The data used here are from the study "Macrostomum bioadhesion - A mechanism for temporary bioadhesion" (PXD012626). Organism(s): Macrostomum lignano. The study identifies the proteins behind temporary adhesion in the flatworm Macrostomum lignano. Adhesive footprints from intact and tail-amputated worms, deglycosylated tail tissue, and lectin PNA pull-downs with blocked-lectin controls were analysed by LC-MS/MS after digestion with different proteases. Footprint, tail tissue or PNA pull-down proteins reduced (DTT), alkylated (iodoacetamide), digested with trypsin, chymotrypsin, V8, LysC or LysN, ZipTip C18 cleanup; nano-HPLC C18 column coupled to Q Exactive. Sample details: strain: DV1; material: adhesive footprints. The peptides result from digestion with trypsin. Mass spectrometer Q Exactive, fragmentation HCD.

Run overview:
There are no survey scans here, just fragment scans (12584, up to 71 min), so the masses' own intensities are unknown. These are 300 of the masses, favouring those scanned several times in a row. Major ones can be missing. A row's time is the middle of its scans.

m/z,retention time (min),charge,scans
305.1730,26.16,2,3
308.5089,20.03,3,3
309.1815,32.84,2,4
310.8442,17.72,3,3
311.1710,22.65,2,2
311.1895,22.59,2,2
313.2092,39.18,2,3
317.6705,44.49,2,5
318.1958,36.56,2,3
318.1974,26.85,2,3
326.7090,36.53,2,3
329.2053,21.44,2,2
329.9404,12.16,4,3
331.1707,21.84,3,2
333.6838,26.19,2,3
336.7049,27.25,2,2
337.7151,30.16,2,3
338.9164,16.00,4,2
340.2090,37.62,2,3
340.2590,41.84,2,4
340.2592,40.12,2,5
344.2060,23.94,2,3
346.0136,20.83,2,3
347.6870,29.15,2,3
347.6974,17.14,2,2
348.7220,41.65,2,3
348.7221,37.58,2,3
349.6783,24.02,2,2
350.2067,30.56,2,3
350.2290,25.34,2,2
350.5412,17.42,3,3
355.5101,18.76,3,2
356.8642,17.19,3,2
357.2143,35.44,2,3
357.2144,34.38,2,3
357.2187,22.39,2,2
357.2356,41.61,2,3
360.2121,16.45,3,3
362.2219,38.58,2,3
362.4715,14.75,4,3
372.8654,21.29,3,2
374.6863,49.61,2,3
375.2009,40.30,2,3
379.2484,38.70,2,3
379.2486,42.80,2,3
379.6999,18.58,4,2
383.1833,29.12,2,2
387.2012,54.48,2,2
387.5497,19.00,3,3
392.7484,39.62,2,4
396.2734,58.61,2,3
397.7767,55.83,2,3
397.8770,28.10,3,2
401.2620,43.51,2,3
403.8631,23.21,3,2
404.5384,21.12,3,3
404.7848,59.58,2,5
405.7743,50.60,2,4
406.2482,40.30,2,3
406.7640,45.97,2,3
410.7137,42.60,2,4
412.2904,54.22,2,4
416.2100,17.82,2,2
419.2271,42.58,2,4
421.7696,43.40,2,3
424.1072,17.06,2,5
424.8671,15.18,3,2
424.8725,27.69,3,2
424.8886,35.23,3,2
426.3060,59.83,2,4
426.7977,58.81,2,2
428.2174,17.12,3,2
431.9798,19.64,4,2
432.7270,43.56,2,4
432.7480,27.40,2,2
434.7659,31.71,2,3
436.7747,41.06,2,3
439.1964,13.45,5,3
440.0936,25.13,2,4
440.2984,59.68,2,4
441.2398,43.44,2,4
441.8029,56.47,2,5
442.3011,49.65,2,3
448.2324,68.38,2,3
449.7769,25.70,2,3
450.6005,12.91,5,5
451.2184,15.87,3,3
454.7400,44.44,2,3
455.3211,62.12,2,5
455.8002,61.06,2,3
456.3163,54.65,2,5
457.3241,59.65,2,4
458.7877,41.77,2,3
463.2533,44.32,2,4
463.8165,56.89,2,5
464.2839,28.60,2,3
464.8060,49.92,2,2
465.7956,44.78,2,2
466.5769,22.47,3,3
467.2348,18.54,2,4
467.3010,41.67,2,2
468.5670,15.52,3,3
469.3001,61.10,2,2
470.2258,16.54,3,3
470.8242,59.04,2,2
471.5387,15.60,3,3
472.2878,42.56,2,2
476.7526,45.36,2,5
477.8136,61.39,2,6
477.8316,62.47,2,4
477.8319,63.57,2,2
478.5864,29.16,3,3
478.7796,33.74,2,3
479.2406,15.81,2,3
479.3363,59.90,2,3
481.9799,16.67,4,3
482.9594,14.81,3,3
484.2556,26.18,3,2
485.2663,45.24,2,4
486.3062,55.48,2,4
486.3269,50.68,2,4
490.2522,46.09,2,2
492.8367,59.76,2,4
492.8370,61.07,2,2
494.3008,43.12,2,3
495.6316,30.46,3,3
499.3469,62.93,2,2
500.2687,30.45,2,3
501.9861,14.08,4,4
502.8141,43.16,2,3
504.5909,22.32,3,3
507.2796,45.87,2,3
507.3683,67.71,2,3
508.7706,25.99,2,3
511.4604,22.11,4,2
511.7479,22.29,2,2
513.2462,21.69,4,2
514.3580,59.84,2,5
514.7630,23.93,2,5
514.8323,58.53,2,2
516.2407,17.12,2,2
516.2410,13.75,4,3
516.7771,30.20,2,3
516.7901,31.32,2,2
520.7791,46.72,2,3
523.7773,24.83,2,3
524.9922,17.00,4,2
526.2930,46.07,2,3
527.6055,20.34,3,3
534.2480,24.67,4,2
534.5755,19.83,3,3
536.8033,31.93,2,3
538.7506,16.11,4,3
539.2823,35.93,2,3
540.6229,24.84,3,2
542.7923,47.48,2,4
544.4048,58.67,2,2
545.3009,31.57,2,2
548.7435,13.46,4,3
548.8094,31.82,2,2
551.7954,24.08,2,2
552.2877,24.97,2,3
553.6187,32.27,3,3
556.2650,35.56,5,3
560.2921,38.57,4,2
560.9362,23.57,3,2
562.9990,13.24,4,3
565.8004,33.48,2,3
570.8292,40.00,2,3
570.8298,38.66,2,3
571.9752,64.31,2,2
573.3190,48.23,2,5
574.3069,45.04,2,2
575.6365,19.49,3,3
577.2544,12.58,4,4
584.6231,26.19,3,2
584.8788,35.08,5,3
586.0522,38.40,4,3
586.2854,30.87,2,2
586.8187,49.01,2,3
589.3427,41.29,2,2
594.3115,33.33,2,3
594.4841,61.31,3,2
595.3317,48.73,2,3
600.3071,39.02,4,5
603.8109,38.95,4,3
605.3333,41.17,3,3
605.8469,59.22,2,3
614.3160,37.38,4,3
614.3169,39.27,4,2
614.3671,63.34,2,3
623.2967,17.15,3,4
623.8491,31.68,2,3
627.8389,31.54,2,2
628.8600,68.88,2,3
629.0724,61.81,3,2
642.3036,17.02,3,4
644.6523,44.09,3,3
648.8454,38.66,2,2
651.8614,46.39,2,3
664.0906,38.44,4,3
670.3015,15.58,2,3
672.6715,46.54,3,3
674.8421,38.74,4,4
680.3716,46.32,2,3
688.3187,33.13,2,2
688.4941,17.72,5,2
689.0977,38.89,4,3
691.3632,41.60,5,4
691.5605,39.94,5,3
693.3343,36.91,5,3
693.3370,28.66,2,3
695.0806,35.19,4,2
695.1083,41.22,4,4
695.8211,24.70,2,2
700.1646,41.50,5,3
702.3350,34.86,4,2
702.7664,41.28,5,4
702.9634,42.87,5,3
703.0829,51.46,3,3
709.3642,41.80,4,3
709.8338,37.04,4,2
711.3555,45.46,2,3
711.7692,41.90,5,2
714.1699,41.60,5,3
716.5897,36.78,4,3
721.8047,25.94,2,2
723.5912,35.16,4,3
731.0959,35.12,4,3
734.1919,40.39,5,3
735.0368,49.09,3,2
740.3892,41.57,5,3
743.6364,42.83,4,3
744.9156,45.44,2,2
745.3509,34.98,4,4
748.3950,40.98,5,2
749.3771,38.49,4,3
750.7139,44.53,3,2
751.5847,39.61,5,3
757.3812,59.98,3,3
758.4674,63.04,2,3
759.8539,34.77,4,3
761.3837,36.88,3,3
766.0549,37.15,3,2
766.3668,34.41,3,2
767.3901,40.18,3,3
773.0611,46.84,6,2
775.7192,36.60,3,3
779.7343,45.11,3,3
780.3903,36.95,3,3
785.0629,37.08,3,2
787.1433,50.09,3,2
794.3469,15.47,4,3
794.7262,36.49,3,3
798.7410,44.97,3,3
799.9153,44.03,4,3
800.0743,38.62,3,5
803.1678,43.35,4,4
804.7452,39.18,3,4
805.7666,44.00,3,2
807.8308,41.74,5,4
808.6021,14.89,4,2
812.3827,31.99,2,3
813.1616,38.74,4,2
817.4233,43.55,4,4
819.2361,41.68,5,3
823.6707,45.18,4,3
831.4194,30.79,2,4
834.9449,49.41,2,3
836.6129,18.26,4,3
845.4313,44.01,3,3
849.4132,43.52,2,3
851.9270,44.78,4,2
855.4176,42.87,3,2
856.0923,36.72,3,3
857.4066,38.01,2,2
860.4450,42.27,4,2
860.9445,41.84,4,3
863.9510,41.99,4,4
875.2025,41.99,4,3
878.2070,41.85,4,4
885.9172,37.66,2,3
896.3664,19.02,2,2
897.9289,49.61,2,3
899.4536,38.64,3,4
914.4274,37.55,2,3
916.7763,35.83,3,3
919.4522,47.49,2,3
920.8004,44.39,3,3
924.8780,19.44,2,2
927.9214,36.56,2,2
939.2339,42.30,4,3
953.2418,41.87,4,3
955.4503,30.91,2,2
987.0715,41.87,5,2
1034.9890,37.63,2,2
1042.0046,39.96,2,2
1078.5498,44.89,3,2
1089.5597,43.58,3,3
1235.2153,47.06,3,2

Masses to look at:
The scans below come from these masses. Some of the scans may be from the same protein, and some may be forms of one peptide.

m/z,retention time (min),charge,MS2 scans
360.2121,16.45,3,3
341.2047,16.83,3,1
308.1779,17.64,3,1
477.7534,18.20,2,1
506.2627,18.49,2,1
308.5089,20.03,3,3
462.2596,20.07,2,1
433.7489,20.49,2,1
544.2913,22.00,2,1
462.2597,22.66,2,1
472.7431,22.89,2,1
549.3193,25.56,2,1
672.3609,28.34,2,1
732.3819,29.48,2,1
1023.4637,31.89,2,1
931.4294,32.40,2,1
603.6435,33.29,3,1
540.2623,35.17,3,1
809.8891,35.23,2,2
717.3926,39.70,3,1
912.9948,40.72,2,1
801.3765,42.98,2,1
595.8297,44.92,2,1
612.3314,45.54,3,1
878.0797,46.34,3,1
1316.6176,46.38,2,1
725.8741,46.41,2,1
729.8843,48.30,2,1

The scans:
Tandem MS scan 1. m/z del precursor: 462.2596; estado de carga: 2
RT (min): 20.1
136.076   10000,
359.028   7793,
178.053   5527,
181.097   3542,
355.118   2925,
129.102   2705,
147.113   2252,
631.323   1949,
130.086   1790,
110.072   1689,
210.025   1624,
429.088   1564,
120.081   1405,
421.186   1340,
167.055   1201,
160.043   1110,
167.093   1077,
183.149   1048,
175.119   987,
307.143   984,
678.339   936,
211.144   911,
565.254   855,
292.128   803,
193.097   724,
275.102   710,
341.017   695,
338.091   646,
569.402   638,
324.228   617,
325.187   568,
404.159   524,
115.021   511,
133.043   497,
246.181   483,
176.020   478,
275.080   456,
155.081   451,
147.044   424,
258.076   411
Explained peaks:
355.118  b2
129.102  y1-H2O
147.113  y1
130.086  y1-NH3
110.072  imm H
678.339  b5
565.254  b4
569.402  y5
133.043  a1
246.181  y2
Matches: {"C[Carbamidomethyl]H[Carbamidomethyl]PILVK": "45%", "[Carbamidomethyl]-C[Carbamidomethyl]HPILVK": "10%"}
The peaks do not settle the modification site.

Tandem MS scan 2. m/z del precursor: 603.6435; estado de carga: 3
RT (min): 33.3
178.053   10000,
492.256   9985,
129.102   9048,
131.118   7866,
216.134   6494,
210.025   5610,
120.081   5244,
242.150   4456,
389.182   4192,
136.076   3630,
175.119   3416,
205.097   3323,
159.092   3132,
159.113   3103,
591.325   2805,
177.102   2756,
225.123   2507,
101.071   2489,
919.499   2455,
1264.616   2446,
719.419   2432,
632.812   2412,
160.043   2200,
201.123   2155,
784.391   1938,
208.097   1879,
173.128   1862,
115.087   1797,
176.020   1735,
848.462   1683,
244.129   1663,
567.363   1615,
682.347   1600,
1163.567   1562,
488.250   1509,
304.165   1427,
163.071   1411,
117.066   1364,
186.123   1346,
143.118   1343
Explained peaks:
492.256  y4
120.081  imm F
242.150  b2
136.076  imm Y
175.119  y1
591.325  y5
225.123  b2-NH3
101.071  imm Q
919.499  y8
1264.616  y11
719.419  y6
632.812  y11 2+
784.391  y14 2+
848.462  y7
682.347  y12 2+
1163.567  y10
304.165  internal GFV
Matches: {"LQGFVTDEAEKVPGYR": "99%"}

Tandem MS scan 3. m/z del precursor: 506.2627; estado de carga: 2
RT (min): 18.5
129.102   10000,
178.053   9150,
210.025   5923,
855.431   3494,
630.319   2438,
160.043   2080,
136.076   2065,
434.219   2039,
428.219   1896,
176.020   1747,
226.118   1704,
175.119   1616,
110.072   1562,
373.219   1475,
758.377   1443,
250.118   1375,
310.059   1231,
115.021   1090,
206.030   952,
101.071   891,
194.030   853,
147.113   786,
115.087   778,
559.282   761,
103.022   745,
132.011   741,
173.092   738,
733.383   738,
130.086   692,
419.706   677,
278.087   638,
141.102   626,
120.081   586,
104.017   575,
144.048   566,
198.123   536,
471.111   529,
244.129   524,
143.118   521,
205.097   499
Explained peaks:
129.102  a1
855.431  y8
630.319  y6
428.219  y8 2+
175.119  y1
373.219  y3
758.377  y7
101.071  imm Q
559.282  y5
419.706  y8-NH3 2+
Matches: {"[Carbamidomethyl]-VPQAADTPR": "90%"}

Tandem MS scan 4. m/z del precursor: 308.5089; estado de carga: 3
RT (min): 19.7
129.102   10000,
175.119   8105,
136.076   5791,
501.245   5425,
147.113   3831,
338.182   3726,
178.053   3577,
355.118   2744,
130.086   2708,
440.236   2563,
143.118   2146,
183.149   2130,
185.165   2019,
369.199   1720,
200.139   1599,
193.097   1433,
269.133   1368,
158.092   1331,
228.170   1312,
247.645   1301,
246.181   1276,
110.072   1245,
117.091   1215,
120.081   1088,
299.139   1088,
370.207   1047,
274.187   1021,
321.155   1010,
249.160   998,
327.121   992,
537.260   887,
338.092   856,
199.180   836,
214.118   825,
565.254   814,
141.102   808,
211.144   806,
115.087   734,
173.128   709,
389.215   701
Explained peaks:
129.102  y1-H2O
147.113  y1
355.118  b2
130.086  y1-NH3
228.170  y2-H2O
246.181  y2
110.072  imm H
327.121  a2
537.260  a4
565.254  b4
Matches: {"C[Carbamidomethyl]H[Carbamidomethyl]PILVK": "55%", "[Carbamidomethyl]-C[Carbamidomethyl]HPILVK": "20%"}
The peaks do not settle the modification site.

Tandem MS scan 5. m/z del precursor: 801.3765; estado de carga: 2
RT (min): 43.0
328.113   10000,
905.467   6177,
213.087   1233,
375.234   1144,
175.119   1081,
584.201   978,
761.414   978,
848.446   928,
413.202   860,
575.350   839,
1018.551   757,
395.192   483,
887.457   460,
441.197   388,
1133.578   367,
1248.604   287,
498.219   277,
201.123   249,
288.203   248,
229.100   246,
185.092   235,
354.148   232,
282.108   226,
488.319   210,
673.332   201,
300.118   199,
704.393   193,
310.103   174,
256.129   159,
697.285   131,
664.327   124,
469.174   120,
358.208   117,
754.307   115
Explained peaks:
328.113  internal PDD
905.467  y9
213.087  internal PD
375.234  y3
175.119  y1
584.201  b5
761.414  y7
848.446  y8
575.350  y5
1018.551  y10
887.457  y9-H2O
441.197  internal LPDD
1133.578  y11
1248.604  y12
498.219  internal PDDIG
201.123  internal SI
288.203  y2
229.100  a2
185.092  internal PD-CO
354.148  b3
488.319  y4
673.332  y13 2+
704.393  y6
697.285  b6
664.327  y13-H2O 2+
469.174  b4
358.208  y3-NH3
754.307  b7
Matches: {"C[Pyro-carbamidomethyl]LPDDIGSGESISIR": "75%"}

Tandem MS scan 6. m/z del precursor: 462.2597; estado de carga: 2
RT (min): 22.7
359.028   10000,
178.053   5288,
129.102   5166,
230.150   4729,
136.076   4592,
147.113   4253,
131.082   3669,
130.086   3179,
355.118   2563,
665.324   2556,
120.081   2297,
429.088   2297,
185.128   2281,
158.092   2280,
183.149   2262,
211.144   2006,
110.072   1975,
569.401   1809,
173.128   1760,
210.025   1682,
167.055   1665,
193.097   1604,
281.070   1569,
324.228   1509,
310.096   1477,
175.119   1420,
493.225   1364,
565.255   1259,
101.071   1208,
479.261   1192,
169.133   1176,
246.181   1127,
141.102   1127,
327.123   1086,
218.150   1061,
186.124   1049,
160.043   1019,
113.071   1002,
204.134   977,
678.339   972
Explained peaks:
129.102  y1-H2O
147.113  y1
130.086  y1-NH3
355.118  b2
110.072  imm H
569.401  y5
565.255  b4
246.181  y2
327.123  a2
678.339  b5
Matches: {"C[Carbamidomethyl]H[Carbamidomethyl]PILVK": "35%", "[Carbamidomethyl]-C[Carbamidomethyl]HPILVK": "15%"}
The peaks do not settle the modification site.

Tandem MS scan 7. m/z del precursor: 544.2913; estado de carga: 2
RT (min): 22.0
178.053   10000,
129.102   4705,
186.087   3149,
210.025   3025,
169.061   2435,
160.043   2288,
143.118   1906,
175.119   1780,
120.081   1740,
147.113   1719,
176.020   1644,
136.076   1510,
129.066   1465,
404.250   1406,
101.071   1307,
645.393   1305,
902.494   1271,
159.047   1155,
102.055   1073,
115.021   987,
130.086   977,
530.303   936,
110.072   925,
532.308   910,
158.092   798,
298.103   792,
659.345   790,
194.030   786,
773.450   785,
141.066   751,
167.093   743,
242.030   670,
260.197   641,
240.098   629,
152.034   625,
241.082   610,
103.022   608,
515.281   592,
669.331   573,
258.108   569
Explained peaks:
129.102  y1-H2O
186.087  b2
169.061  b2-NH3
147.113  y1
404.250  y4
101.071  imm Q
645.393  y6
902.494  y8
102.055  imm E
130.086  y1-NH3
532.308  y5
158.092  a2
298.103  b3-NH3
773.450  y7
260.197  y2
515.281  y5-NH3
Matches: {"GQEQIQSGLK": "99%"}

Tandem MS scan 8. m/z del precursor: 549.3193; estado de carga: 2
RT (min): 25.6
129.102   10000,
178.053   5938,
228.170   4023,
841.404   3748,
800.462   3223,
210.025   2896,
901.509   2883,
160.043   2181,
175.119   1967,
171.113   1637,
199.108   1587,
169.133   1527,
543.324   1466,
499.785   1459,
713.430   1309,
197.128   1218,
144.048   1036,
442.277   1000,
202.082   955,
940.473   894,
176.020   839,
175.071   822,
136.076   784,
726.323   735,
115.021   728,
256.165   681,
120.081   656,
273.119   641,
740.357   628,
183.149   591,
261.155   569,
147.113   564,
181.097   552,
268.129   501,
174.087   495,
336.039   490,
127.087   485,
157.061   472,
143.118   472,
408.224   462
Explained peaks:
800.462  y8
901.509  y9
175.119  y1
169.133  a2
543.324  y5
499.785  y10 2+
713.430  y7
197.128  b2
442.277  y4
Matches: {"VPTSGITPVAR": "99%"}

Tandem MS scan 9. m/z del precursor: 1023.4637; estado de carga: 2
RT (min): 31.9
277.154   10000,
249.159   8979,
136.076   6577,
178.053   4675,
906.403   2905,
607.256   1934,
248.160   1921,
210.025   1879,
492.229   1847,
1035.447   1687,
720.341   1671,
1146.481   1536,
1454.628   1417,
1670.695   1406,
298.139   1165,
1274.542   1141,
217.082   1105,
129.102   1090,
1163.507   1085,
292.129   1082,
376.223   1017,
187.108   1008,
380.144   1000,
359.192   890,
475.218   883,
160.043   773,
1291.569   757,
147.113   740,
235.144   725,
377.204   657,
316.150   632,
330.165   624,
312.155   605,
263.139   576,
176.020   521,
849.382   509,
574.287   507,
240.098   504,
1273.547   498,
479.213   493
Explained peaks:
277.154  b2
249.159  a2
136.076  imm Y
906.403  y8
607.256  y5
248.160  y2
492.229  y4
1035.447  y9
720.341  y6
1146.481  y10-NH3
1454.628  y12
1670.695  y14
298.139  internal VSE-H2O
1274.542  y11-NH3
217.082  internal SE
129.102  y1-H2O
1163.507  y10
292.129  internal YQ
376.223  b3
187.108  internal VS
380.144  internal SEY
359.192  y3-H2O
1291.569  y11
147.113  y1
235.144  internal YV-CO
377.204  y3
316.150  internal VSE
263.139  internal YV
849.382  y7
574.287  b5-H2O
1273.547  y11-H2O
479.213  internal YVSE
Matches: {"LYVSEYQQEGELDDETK": "99%"}

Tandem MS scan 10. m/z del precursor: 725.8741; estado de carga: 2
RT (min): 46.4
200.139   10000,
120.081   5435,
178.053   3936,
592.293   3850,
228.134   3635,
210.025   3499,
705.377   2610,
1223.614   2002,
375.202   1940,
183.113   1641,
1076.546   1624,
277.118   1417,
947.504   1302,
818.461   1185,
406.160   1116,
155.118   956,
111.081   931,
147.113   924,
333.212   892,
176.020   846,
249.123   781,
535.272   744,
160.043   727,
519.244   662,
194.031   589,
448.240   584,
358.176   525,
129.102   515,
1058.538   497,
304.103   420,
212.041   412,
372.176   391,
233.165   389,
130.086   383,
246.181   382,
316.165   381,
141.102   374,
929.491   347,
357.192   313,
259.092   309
Explained peaks:
200.139  a2
120.081  imm F
592.293  y6
228.134  b2
705.377  y7
1223.614  y11
375.202  b3
1076.546  y10
277.118  internal FE
947.504  y9
818.461  y8
406.160  internal FEE
147.113  y1
333.212  y3
249.123  internal FE-CO
535.272  y5
519.244  internal LFEE
448.240  y4
358.176  b3-NH3
129.102  y1-H2O
1058.538  y10-H2O
372.176  internal EEL
130.086  y1-NH3
246.181  y2
929.491  y9-H2O
357.192  b3-H2O
259.092  internal EE
Matches: {"NLFEELIGSDSVK": "99%"}

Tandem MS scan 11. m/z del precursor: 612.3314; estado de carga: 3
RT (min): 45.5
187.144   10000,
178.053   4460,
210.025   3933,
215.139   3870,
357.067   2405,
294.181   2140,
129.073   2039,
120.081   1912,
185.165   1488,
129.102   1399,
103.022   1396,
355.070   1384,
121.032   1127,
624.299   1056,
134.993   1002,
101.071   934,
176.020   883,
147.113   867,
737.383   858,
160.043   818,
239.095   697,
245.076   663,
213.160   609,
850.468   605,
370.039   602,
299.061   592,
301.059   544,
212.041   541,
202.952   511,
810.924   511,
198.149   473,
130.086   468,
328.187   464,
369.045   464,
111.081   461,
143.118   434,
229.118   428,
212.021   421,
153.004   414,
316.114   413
Explained peaks:
187.144  a2
215.139  b2
294.181  y2
120.081  imm F
185.165  internal LV-CO
129.102  y1-H2O
624.299  y5
101.071  imm Q
147.113  y1
737.383  y6
245.076  internal DE
213.160  internal LV
850.468  y7
810.924  y14 2+
130.086  y1-NH3
328.187  internal VLD
229.118  internal LD
316.114  internal DEA
Matches: {"TLVLDEADKLLSQDFK": "90%"}

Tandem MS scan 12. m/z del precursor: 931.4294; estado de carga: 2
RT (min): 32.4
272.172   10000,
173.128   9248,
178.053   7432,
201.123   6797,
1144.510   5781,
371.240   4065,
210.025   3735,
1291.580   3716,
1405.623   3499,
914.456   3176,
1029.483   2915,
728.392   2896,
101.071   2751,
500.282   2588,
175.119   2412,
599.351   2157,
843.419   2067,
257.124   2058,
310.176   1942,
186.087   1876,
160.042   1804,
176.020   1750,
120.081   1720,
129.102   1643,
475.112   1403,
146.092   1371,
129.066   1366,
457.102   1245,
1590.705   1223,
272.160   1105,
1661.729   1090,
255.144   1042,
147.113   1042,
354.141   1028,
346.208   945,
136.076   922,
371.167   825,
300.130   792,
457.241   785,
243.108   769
Explained peaks:
272.172  y2
173.128  a2
201.123  b2
1144.510  y10
371.240  y3
1291.580  y11
1405.623  y12
914.456  y8
1029.483  y9
728.392  y6
101.071  imm Q
500.282  y4
175.119  y1
599.351  y5
843.419  y7
257.124  internal AGQ
186.087  internal GQ
120.081  imm F
129.066  internal AG
1590.705  b15
272.160  b3
1661.729  y15
255.144  y2-NH3
371.167  internal AGQN
300.130  internal GQN
457.241  b5
243.108  internal QN
Matches: {"TVAGQNFDDADEVEVPR": "99%"}

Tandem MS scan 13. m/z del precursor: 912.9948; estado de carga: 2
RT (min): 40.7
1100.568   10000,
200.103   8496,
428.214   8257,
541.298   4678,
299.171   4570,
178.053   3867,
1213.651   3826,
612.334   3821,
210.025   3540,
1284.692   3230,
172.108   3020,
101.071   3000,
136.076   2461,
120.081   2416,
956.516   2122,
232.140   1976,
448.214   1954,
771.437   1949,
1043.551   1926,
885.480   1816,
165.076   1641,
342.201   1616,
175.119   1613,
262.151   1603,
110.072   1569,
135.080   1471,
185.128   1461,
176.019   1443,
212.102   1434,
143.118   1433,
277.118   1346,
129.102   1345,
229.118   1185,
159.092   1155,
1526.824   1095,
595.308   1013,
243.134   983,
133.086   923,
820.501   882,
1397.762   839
Explained peaks:
1100.568  y11
200.103  b2
428.214  b4
541.298  b5
299.171  b3
1213.651  y12
612.334  b6
1284.692  y13
172.108  a2
101.071  a1
956.516  y9
232.140  y2
448.214  y4
771.437  y7
1043.551  y10
885.480  y8
342.201  internal VEL
175.119  y1
185.128  internal LA
212.102  internal NP
229.118  internal VE
1526.824  y15
243.134  internal EL
1397.762  y14
Matches: {"[Carbamidomethyl]-AAVELALGSANPILSEGR": "75%"}

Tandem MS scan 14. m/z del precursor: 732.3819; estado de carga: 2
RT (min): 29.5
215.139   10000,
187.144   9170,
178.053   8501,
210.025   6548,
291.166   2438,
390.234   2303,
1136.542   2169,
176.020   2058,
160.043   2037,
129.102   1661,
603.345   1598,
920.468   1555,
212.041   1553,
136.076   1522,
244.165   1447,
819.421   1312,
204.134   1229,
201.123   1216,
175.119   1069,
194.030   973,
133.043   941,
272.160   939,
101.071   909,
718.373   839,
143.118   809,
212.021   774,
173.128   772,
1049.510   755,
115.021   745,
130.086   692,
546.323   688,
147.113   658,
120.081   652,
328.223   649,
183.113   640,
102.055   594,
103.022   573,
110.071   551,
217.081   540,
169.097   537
Explained peaks: nothing assigned
Matches: none found

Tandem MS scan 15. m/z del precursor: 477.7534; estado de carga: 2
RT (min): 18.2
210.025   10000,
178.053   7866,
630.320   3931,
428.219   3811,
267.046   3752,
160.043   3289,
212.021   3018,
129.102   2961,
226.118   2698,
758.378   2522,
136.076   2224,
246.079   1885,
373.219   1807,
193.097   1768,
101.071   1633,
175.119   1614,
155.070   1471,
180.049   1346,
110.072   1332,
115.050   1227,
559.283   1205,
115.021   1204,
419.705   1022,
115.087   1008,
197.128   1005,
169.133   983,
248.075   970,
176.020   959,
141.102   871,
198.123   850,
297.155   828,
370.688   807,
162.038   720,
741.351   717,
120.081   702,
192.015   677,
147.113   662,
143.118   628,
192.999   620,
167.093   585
Relative to scan 3, the neutral mass is about 57.02 Da lighter. Shared peaks include scan 3's y1, y3, y5, y6, y7 and y8 2+.
Explained peaks:
630.320  y6
428.219  y8 2+
758.378  y7
373.219  y3
101.071  imm Q
175.119  y1
559.283  y5
419.705  y8-NH3 2+
197.128  b2
169.133  a2
297.155  internal PQA
370.688  y7-H2O 2+
741.351  y7-NH3
Matches: {"VPQAADTPR": "99%"}

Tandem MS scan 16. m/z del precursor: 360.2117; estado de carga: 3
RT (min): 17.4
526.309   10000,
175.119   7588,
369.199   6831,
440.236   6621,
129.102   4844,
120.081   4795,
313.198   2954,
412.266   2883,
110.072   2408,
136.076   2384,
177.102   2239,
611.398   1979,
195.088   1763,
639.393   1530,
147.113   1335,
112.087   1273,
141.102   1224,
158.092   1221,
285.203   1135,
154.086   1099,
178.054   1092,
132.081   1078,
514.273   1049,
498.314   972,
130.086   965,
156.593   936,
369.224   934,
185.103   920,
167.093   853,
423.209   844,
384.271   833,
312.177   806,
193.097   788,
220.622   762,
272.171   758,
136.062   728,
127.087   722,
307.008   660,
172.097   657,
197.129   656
Explained peaks:
526.309  b4
175.119  y1
369.199  y3
440.236  y4
313.198  b2
412.266  b3
110.072  imm H
611.398  a5
195.088  internal GH
639.393  b5
112.087  imm R-NH3
158.092  y1-NH3
285.203  a2
498.314  a4
156.593  y2 2+
185.103  y3 2+
167.093  internal GH-CO
423.209  y4-NH3
384.271  a3
312.177  y2
220.622  y4 2+
Matches: {"[Carbamidomethyl]-RVVNIAGHR": "65%"}

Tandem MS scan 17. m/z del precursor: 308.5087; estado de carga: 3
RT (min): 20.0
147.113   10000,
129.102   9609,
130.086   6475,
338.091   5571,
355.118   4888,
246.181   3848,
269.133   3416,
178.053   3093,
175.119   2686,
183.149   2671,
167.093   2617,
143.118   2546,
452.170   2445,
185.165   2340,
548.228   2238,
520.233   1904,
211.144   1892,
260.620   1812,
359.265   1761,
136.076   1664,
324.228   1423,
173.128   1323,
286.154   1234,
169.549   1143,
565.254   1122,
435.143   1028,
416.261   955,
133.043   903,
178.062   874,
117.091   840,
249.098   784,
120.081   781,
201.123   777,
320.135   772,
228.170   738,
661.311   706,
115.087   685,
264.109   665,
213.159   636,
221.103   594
Explained peaks:
147.113  y1
129.102  y1-H2O
130.086  y1-NH3
355.118  b2
246.181  y2
452.170  b3
359.265  y3
324.228  internal PIL
565.254  b4
133.043  a1
178.062  b2 2+
228.170  y2-H2O
Matches: {"C[Carbamidomethyl]H[Carbamidomethyl]PILVK": "55%", "[Carbamidomethyl]-C[Carbamidomethyl]HPILVK": "30%"}
The peaks do not settle the modification site.

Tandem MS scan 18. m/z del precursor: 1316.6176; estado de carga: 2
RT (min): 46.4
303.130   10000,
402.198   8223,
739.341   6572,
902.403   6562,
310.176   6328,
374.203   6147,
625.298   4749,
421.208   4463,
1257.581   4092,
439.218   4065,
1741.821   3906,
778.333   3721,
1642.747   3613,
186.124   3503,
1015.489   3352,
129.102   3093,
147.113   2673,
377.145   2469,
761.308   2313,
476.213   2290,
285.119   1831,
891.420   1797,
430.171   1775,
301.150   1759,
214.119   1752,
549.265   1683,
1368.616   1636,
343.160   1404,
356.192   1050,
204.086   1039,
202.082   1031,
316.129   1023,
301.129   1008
Explained peaks:
303.130  b3
402.198  b4
739.341  y5
902.403  y6
310.176  y2
374.203  a4
625.298  y4
421.208  y3-H2O
1257.581  y9
439.218  y3
1741.821  y13
778.333  b7
1642.747  y12
186.124  internal NV-CO
1015.489  y7
129.102  y1-H2O
147.113  y1
377.145  internal FND
761.308  b7-NH3
476.213  internal VFND
285.119  b3-H2O
891.420  b8
430.171  internal NWE
301.150  internal SNV
214.119  internal NV
549.265  b5
1368.616  y10-NH3
343.160  internal NDI
356.192  internal NQL
202.082  internal SN
316.129  internal WE
301.129  internal NW
Matches: {"TSNVFNDIVEQQNQLYNWEYK": "99%"}

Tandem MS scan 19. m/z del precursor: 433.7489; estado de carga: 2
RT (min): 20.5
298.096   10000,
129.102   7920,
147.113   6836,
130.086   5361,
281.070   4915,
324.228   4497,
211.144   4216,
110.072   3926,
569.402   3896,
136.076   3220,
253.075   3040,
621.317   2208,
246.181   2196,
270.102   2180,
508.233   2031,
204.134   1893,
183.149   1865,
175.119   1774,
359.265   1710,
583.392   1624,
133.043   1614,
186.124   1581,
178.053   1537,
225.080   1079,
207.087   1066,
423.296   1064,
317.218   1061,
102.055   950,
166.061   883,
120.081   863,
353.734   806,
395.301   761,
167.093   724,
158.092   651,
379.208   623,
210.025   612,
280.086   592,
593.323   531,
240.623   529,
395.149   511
Explained peaks:
298.096  b2
129.102  y1-H2O
147.113  y1
130.086  y1-NH3
324.228  internal PIL
211.144  internal PI
110.072  imm H
569.402  y5
621.317  b5
246.181  y2
270.102  a2
508.233  b4
183.149  internal PI-CO
359.265  y3
133.043  a1
423.296  internal PILV
353.734  y6 2+
280.086  b2-H2O
593.323  a5
395.149  b3
Matches: {"C[Carbamidomethyl]HPILVK": "99%"}

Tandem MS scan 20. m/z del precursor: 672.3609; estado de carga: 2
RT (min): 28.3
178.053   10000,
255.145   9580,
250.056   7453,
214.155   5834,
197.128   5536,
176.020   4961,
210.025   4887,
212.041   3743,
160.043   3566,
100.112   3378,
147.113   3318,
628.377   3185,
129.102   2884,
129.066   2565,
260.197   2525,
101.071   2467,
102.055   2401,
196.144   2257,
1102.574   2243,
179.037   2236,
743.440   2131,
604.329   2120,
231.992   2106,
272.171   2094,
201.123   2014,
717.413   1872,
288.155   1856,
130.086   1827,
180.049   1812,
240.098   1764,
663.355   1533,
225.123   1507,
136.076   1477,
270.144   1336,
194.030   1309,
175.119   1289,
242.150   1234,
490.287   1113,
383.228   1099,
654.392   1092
Explained peaks:
214.155  a2
147.113  y1
129.102  y1-H2O
260.197  y2
101.071  a1
102.055  imm E
1102.574  y9
604.329  y5
717.413  y6
130.086  y1-NH3
663.355  p-H2O 2+
225.123  b2-NH3
242.150  b2
490.287  y4
Matches: {"QIEQQLNTEIK": "99%"}

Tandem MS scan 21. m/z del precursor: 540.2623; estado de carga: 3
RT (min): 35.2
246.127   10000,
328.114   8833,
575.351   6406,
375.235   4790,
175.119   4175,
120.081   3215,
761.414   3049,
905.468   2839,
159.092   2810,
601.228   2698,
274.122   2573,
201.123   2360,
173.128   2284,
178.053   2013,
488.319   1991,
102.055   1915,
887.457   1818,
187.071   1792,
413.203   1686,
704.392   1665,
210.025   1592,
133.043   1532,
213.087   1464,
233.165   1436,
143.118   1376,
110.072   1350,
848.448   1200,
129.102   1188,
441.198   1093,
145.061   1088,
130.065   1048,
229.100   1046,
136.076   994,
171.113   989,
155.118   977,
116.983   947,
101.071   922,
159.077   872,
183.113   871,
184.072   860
Explained peaks:
246.127  a2
328.114  internal PDD
575.351  y5
375.235  y3
175.119  y1
761.414  y7
905.468  y9
601.228  b5
274.122  b2
201.123  internal SI
173.128  internal SI-CO
488.319  y4
102.055  imm E
887.457  y9-H2O
187.071  internal GE
704.392  y6
133.043  a1
213.087  internal PD
143.118  internal IG-CO
848.448  y8
441.198  internal LPDD
145.061  internal GS
171.113  internal IG
159.077  internal GE-CO
183.113  internal SI-H2O
Matches: {"C[Carbamidomethyl]LPDDIGSGESISIR": "99%"}

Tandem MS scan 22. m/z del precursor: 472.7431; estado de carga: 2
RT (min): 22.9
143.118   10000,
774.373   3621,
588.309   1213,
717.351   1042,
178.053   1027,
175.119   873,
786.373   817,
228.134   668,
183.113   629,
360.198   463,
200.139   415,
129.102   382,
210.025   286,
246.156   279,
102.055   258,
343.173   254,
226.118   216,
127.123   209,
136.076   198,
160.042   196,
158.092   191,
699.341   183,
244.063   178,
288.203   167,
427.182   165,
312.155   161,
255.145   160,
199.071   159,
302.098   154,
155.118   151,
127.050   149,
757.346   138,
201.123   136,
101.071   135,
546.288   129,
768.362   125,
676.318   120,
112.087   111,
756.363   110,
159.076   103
Explained peaks:
143.118  a1
774.373  y7
588.309  y5
717.351  y6
175.119  y1
228.134  b2
360.198  y3
200.139  a2
246.156  y2
102.055  imm E
343.173  y3-NH3
158.092  y1-NH3
302.098  internal GED
757.346  y7-NH3
112.087  imm R-NH3
756.363  y7-H2O
Matches: {"[Carbamidomethyl]-LGEDLNAR": "85%"}

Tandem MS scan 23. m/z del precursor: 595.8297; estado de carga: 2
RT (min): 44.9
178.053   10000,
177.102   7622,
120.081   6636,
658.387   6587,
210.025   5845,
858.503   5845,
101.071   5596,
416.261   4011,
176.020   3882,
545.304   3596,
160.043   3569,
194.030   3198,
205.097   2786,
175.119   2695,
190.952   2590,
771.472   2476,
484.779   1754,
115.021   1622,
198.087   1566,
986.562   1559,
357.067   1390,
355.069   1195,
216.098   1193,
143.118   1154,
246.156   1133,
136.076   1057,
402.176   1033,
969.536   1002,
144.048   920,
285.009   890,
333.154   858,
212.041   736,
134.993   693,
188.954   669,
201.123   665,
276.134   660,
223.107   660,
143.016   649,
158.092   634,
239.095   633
Explained peaks:
177.102  a2
120.081  imm F
658.387  y6
858.503  y8
101.071  imm Q
416.261  y4
545.304  y5
205.097  b2
175.119  y1
771.472  y7
484.779  y9-H2O 2+
198.087  internal QS-H2O
986.562  y9
216.098  internal QS
246.156  y2
402.176  b4-H2O
969.536  y9-NH3
333.154  b3
201.123  internal SL
276.134  internal FQ
158.092  y1-NH3
Matches: {"GFQSLLEGLAR": "99%"}

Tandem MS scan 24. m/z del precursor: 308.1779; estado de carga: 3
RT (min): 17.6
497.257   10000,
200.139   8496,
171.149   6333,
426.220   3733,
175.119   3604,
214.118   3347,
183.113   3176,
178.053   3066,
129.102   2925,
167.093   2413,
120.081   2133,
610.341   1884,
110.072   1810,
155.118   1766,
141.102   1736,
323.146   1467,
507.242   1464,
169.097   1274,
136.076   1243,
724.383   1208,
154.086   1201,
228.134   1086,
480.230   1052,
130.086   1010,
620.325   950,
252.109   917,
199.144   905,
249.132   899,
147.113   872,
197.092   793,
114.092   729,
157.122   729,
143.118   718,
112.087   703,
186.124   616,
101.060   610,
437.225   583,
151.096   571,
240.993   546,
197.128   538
Explained peaks:
497.257  y4
171.149  a2
426.220  y3
175.119  y1
610.341  y5
110.072  imm H
323.146  internal AGH[Carbamidomethyl]
724.383  y6
480.230  y4-NH3
199.144  b2
249.132  y4 2+
112.087  imm R-NH3
Matches: {"VVNIAGH[Carbamidomethyl]R": "70%"}

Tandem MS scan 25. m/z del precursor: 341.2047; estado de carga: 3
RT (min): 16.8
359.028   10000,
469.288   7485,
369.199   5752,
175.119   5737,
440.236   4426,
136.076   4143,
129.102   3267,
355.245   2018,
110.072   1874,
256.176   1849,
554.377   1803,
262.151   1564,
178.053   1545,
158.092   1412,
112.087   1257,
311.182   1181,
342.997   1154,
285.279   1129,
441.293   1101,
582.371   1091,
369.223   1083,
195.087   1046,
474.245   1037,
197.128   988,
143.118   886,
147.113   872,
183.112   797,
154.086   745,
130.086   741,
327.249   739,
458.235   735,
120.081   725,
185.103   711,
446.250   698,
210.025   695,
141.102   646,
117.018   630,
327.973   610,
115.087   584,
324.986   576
Explained peaks:
469.288  b4
369.199  y3
175.119  y1
440.236  y4
355.245  b3
110.072  imm H
256.176  b2
554.377  a5
158.092  y1-NH3
112.087  imm R-NH3
441.293  a4
582.371  b5
195.087  internal GH
327.249  a3
120.081  b2-NH3 2+
185.103  y3 2+
Matches: {"RVVNIAGHR": "99%"}

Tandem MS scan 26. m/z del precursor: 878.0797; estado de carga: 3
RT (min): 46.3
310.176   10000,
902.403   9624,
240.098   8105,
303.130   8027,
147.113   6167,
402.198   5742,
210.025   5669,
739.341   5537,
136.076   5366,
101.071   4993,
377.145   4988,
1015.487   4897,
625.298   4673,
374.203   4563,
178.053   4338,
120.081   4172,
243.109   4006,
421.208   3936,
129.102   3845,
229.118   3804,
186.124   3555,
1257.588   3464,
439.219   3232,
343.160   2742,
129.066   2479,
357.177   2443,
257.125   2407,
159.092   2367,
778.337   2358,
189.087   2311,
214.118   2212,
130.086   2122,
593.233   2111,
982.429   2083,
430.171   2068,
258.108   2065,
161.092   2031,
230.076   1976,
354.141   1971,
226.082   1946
The same neutral mass as scan 18, at another charge and at about the same time. The peaks in common include scan 18's y1, y2, y3, y4, y5, y6, y7 and y9.
Explained peaks:
310.176  y2
902.403  y6
240.098  internal EQ-H2O
303.130  b3
147.113  y1
402.198  b4
739.341  y5
136.076  imm Y
101.071  imm Q
377.145  internal FND
1015.487  y7
625.298  y4
374.203  a4
120.081  imm F
243.109  internal QN
421.208  y3-H2O
129.102  y1-H2O
229.118  internal DI
186.124  internal NV-CO
1257.588  y9
439.219  y3
343.160  internal NDI
357.177  internal VEQ
257.125  internal QQ
159.092  imm W
778.337  b7
189.087  b2
214.118  internal NV
130.086  y1-NH3
593.233  internal YNWE
430.171  internal NWE
258.108  internal EQ
161.092  a2
230.076  internal ND
Matches: {"TSNVFNDIVEQQNQLYNWEYK": "99%"}

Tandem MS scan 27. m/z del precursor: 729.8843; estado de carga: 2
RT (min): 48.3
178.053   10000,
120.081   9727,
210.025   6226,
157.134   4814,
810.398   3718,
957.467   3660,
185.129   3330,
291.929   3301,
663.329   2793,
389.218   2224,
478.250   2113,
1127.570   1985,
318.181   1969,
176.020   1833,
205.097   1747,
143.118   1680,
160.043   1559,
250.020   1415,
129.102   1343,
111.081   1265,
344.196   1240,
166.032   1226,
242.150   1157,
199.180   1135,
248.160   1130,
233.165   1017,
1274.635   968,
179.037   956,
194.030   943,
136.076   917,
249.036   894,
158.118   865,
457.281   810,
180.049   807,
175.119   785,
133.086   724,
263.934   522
Explained peaks:
120.081  imm F
157.134  a2
810.398  y7
957.467  y8
185.129  b2
663.329  y6
389.218  b4
478.250  y4
1127.570  y10
318.181  internal LFG
205.097  internal FG
129.102  y1-H2O
248.160  y2
1274.635  y11
Matches: {"ALFGLFFGQTETK": "99%"}

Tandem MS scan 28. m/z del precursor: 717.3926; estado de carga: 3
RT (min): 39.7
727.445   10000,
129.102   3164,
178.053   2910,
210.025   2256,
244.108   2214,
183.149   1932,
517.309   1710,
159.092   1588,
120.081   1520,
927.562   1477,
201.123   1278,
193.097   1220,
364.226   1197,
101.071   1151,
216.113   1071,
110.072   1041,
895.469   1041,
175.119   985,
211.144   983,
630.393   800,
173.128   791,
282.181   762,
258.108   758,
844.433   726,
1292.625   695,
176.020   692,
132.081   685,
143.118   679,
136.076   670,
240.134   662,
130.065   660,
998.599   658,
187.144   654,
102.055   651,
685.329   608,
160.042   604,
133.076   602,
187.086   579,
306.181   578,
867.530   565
Explained peaks:
727.445  y7
244.108  b2
183.149  internal PI-CO
517.309  y5
159.092  imm W
927.562  y9
201.123  internal SI
364.226  y7 2+
101.071  imm Q
216.113  a2
895.469  b8
175.119  y1
211.144  internal PI
630.393  y6
173.128  internal SI-CO
282.181  internal PIA
258.108  internal QE
844.433  b16-NH3 2+
1292.625  b12-H2O
998.599  y10
102.055  imm E
685.329  b6
Matches: {"GWEKPSPIQEASIPIALTGR": "90%"}

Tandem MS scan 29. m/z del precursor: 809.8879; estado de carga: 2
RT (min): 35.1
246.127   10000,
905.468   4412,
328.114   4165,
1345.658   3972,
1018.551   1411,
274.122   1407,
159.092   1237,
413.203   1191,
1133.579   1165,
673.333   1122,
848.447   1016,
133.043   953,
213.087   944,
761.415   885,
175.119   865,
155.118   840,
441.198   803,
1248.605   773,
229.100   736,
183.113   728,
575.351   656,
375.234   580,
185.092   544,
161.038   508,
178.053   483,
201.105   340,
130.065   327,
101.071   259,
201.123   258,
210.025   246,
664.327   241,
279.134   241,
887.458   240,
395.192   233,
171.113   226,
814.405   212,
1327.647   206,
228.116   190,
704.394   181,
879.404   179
The same neutral mass as scan 21, at another charge and at about the same time. Recurring here: that scan's b2, y1, y3, y5, y6, y7, y8 and y9.
Explained peaks:
246.127  a2
905.468  y9
328.114  internal PDD
1345.658  y13
1018.551  y10
274.122  b2
1133.579  y11
673.333  y13 2+
848.447  y8
133.043  a1
213.087  internal PD
761.415  y7
175.119  y1
441.198  internal LPDD
1248.605  y12
183.113  internal SI-H2O
575.351  y5
375.234  y3
185.092  internal PD-CO
201.123  internal SI
664.327  y13-H2O 2+
887.458  y9-H2O
171.113  internal IG
1327.647  y13-H2O
704.394  y6
Matches: {"C[Carbamidomethyl]LPDDIGSGESISIR": "99%"}

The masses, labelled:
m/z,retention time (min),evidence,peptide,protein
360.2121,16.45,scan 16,[Carbamidomethyl]-RVVNIAGHR (uncertain),"Zonadhesin (A0A1I8GP21), if the peptide is right"
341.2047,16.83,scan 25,RVVNIAGHR,Zonadhesin (A0A1I8GP21)
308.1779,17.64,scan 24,VVNIAGH[Carbamidomethyl]R (uncertain),"Zonadhesin (A0A1I8GP21), if the peptide is right"
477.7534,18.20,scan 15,VPQAADTPR,FAD-binding PCMH-type domain-containing protein (A0A267FJD6)
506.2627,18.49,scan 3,[Carbamidomethyl]-VPQAADTPR,FAD-binding PCMH-type domain-containing protein (A0A267FJD6)
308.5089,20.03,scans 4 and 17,C[Carbamidomethyl]H[Carbamidomethyl]PILVK (site uncertain),Uncharacterized protein (A0A267GBY9)
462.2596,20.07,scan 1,C[Carbamidomethyl]H[Carbamidomethyl]PILVK (only a guess),"Uncharacterized protein (A0A267GBY9), if the peptide is right"
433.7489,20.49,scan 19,C[Carbamidomethyl]HPILVK,Uncharacterized protein (A0A267GBY9)
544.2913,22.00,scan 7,GQEQIQSGLK,"Trifunctional enzyme subunit alpha, mitochondrial (A0A1I8JDX9)"
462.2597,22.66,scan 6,C[Carbamidomethyl]H[Carbamidomethyl]PILVK (only a guess),"Uncharacterized protein (A0A267GBY9), if the peptide is right"
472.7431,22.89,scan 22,[Carbamidomethyl]-LGEDLNAR,Uncharacterized protein (A0A267GBY9)
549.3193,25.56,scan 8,VPTSGITPVAR,FAD-binding PCMH-type domain-containing protein (A0A267FJD6)
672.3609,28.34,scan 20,QIEQQLNTEIK,RNA helicase (A0A1I8IM45)
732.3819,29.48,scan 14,unlabelled,-
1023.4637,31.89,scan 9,LYVSEYQQEGELDDETK,RNA helicase (A0A1I8IM45)
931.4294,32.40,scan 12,TVAGQNFDDADEVEVPR,Uncharacterized protein (A0A267E0S6)
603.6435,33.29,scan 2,LQGFVTDEAEKVPGYR,FAD-binding PCMH-type domain-containing protein (A0A267FJD6)
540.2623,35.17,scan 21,C[Carbamidomethyl]LPDDIGSGESISIR,Uncharacterized protein (A0A267GBY9)
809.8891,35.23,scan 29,C[Carbamidomethyl]LPDDIGSGESISIR,Uncharacterized protein (A0A267GBY9)
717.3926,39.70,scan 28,GWEKPSPIQEASIPIALTGR,RNA helicase (A0A1I8IM45)
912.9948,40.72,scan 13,[Carbamidomethyl]-AAVELALGSANPILSEGR (uncertain),"Aspartate aminotransferase (A0A267DMS9), if the peptide is right"
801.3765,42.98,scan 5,C[Pyro-carbamidomethyl]LPDDIGSGESISIR (uncertain),"Uncharacterized protein (A0A267GBY9), if the peptide is right"
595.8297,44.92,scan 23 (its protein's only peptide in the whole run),GFQSLLEGLAR,RIIa domain-containing protein (A0A1I8IAU9) (rests on one peptide)
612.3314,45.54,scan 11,TLVLDEADKLLSQDFK,RNA helicase (A0A1I8IM45)
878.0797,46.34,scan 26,TSNVFNDIVEQQNQLYNWEYK,Zonadhesin (A0A1I8GP21)
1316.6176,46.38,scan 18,TSNVFNDIVEQQNQLYNWEYK,Zonadhesin (A0A1I8GP21)
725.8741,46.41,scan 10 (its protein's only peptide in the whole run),NLFEELIGSDSVK,MTS domain-containing protein (A0A1I8JLX0) (rests on one peptide)
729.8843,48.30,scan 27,ALFGLFFGQTETK,"Trifunctional enzyme subunit alpha, mitochondrial (A0A1I8JDX9)"

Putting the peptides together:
- Scans 2, 3, 8 and 15: 3 peptides of FAD-binding PCMH-type domain-containing protein (BOX15_Mlig031927g1, A0A267FJD6). These scans cover residues 204-214, 588-603 and 1207-1215 of its 1297 residues.
- Scans 7 and 27: 2 peptides of Trifunctional enzyme subunit alpha, mitochondrial (A0A1I8JDX9). These scans cover residues 346-358 and 408-417 of its 774 residues.
- Scans 9, 11, 20 and 28: 4 peptides of RNA helicase (A0A1I8IM45). These scans cover residues 57-76, 183-198, 389-399 and 409-425 of its 448 residues.
- Scans 17, 19, 21, 22 and 29: 3 peptides of Uncharacterized protein (BOX15_Mlig032370g3, A0A267GBY9). These scans cover residues 108-130 and 150-156 of its 215 residues. Scans 1, 4, 5 and 6 may belong here too.
- Scans 18, 25 and 26: 2 peptides of Zonadhesin (A0A1I8GP21). These scans cover residues 2254-2262 and 2413-2433 of its 2498 residues. Scans 16 and 24 may belong here too.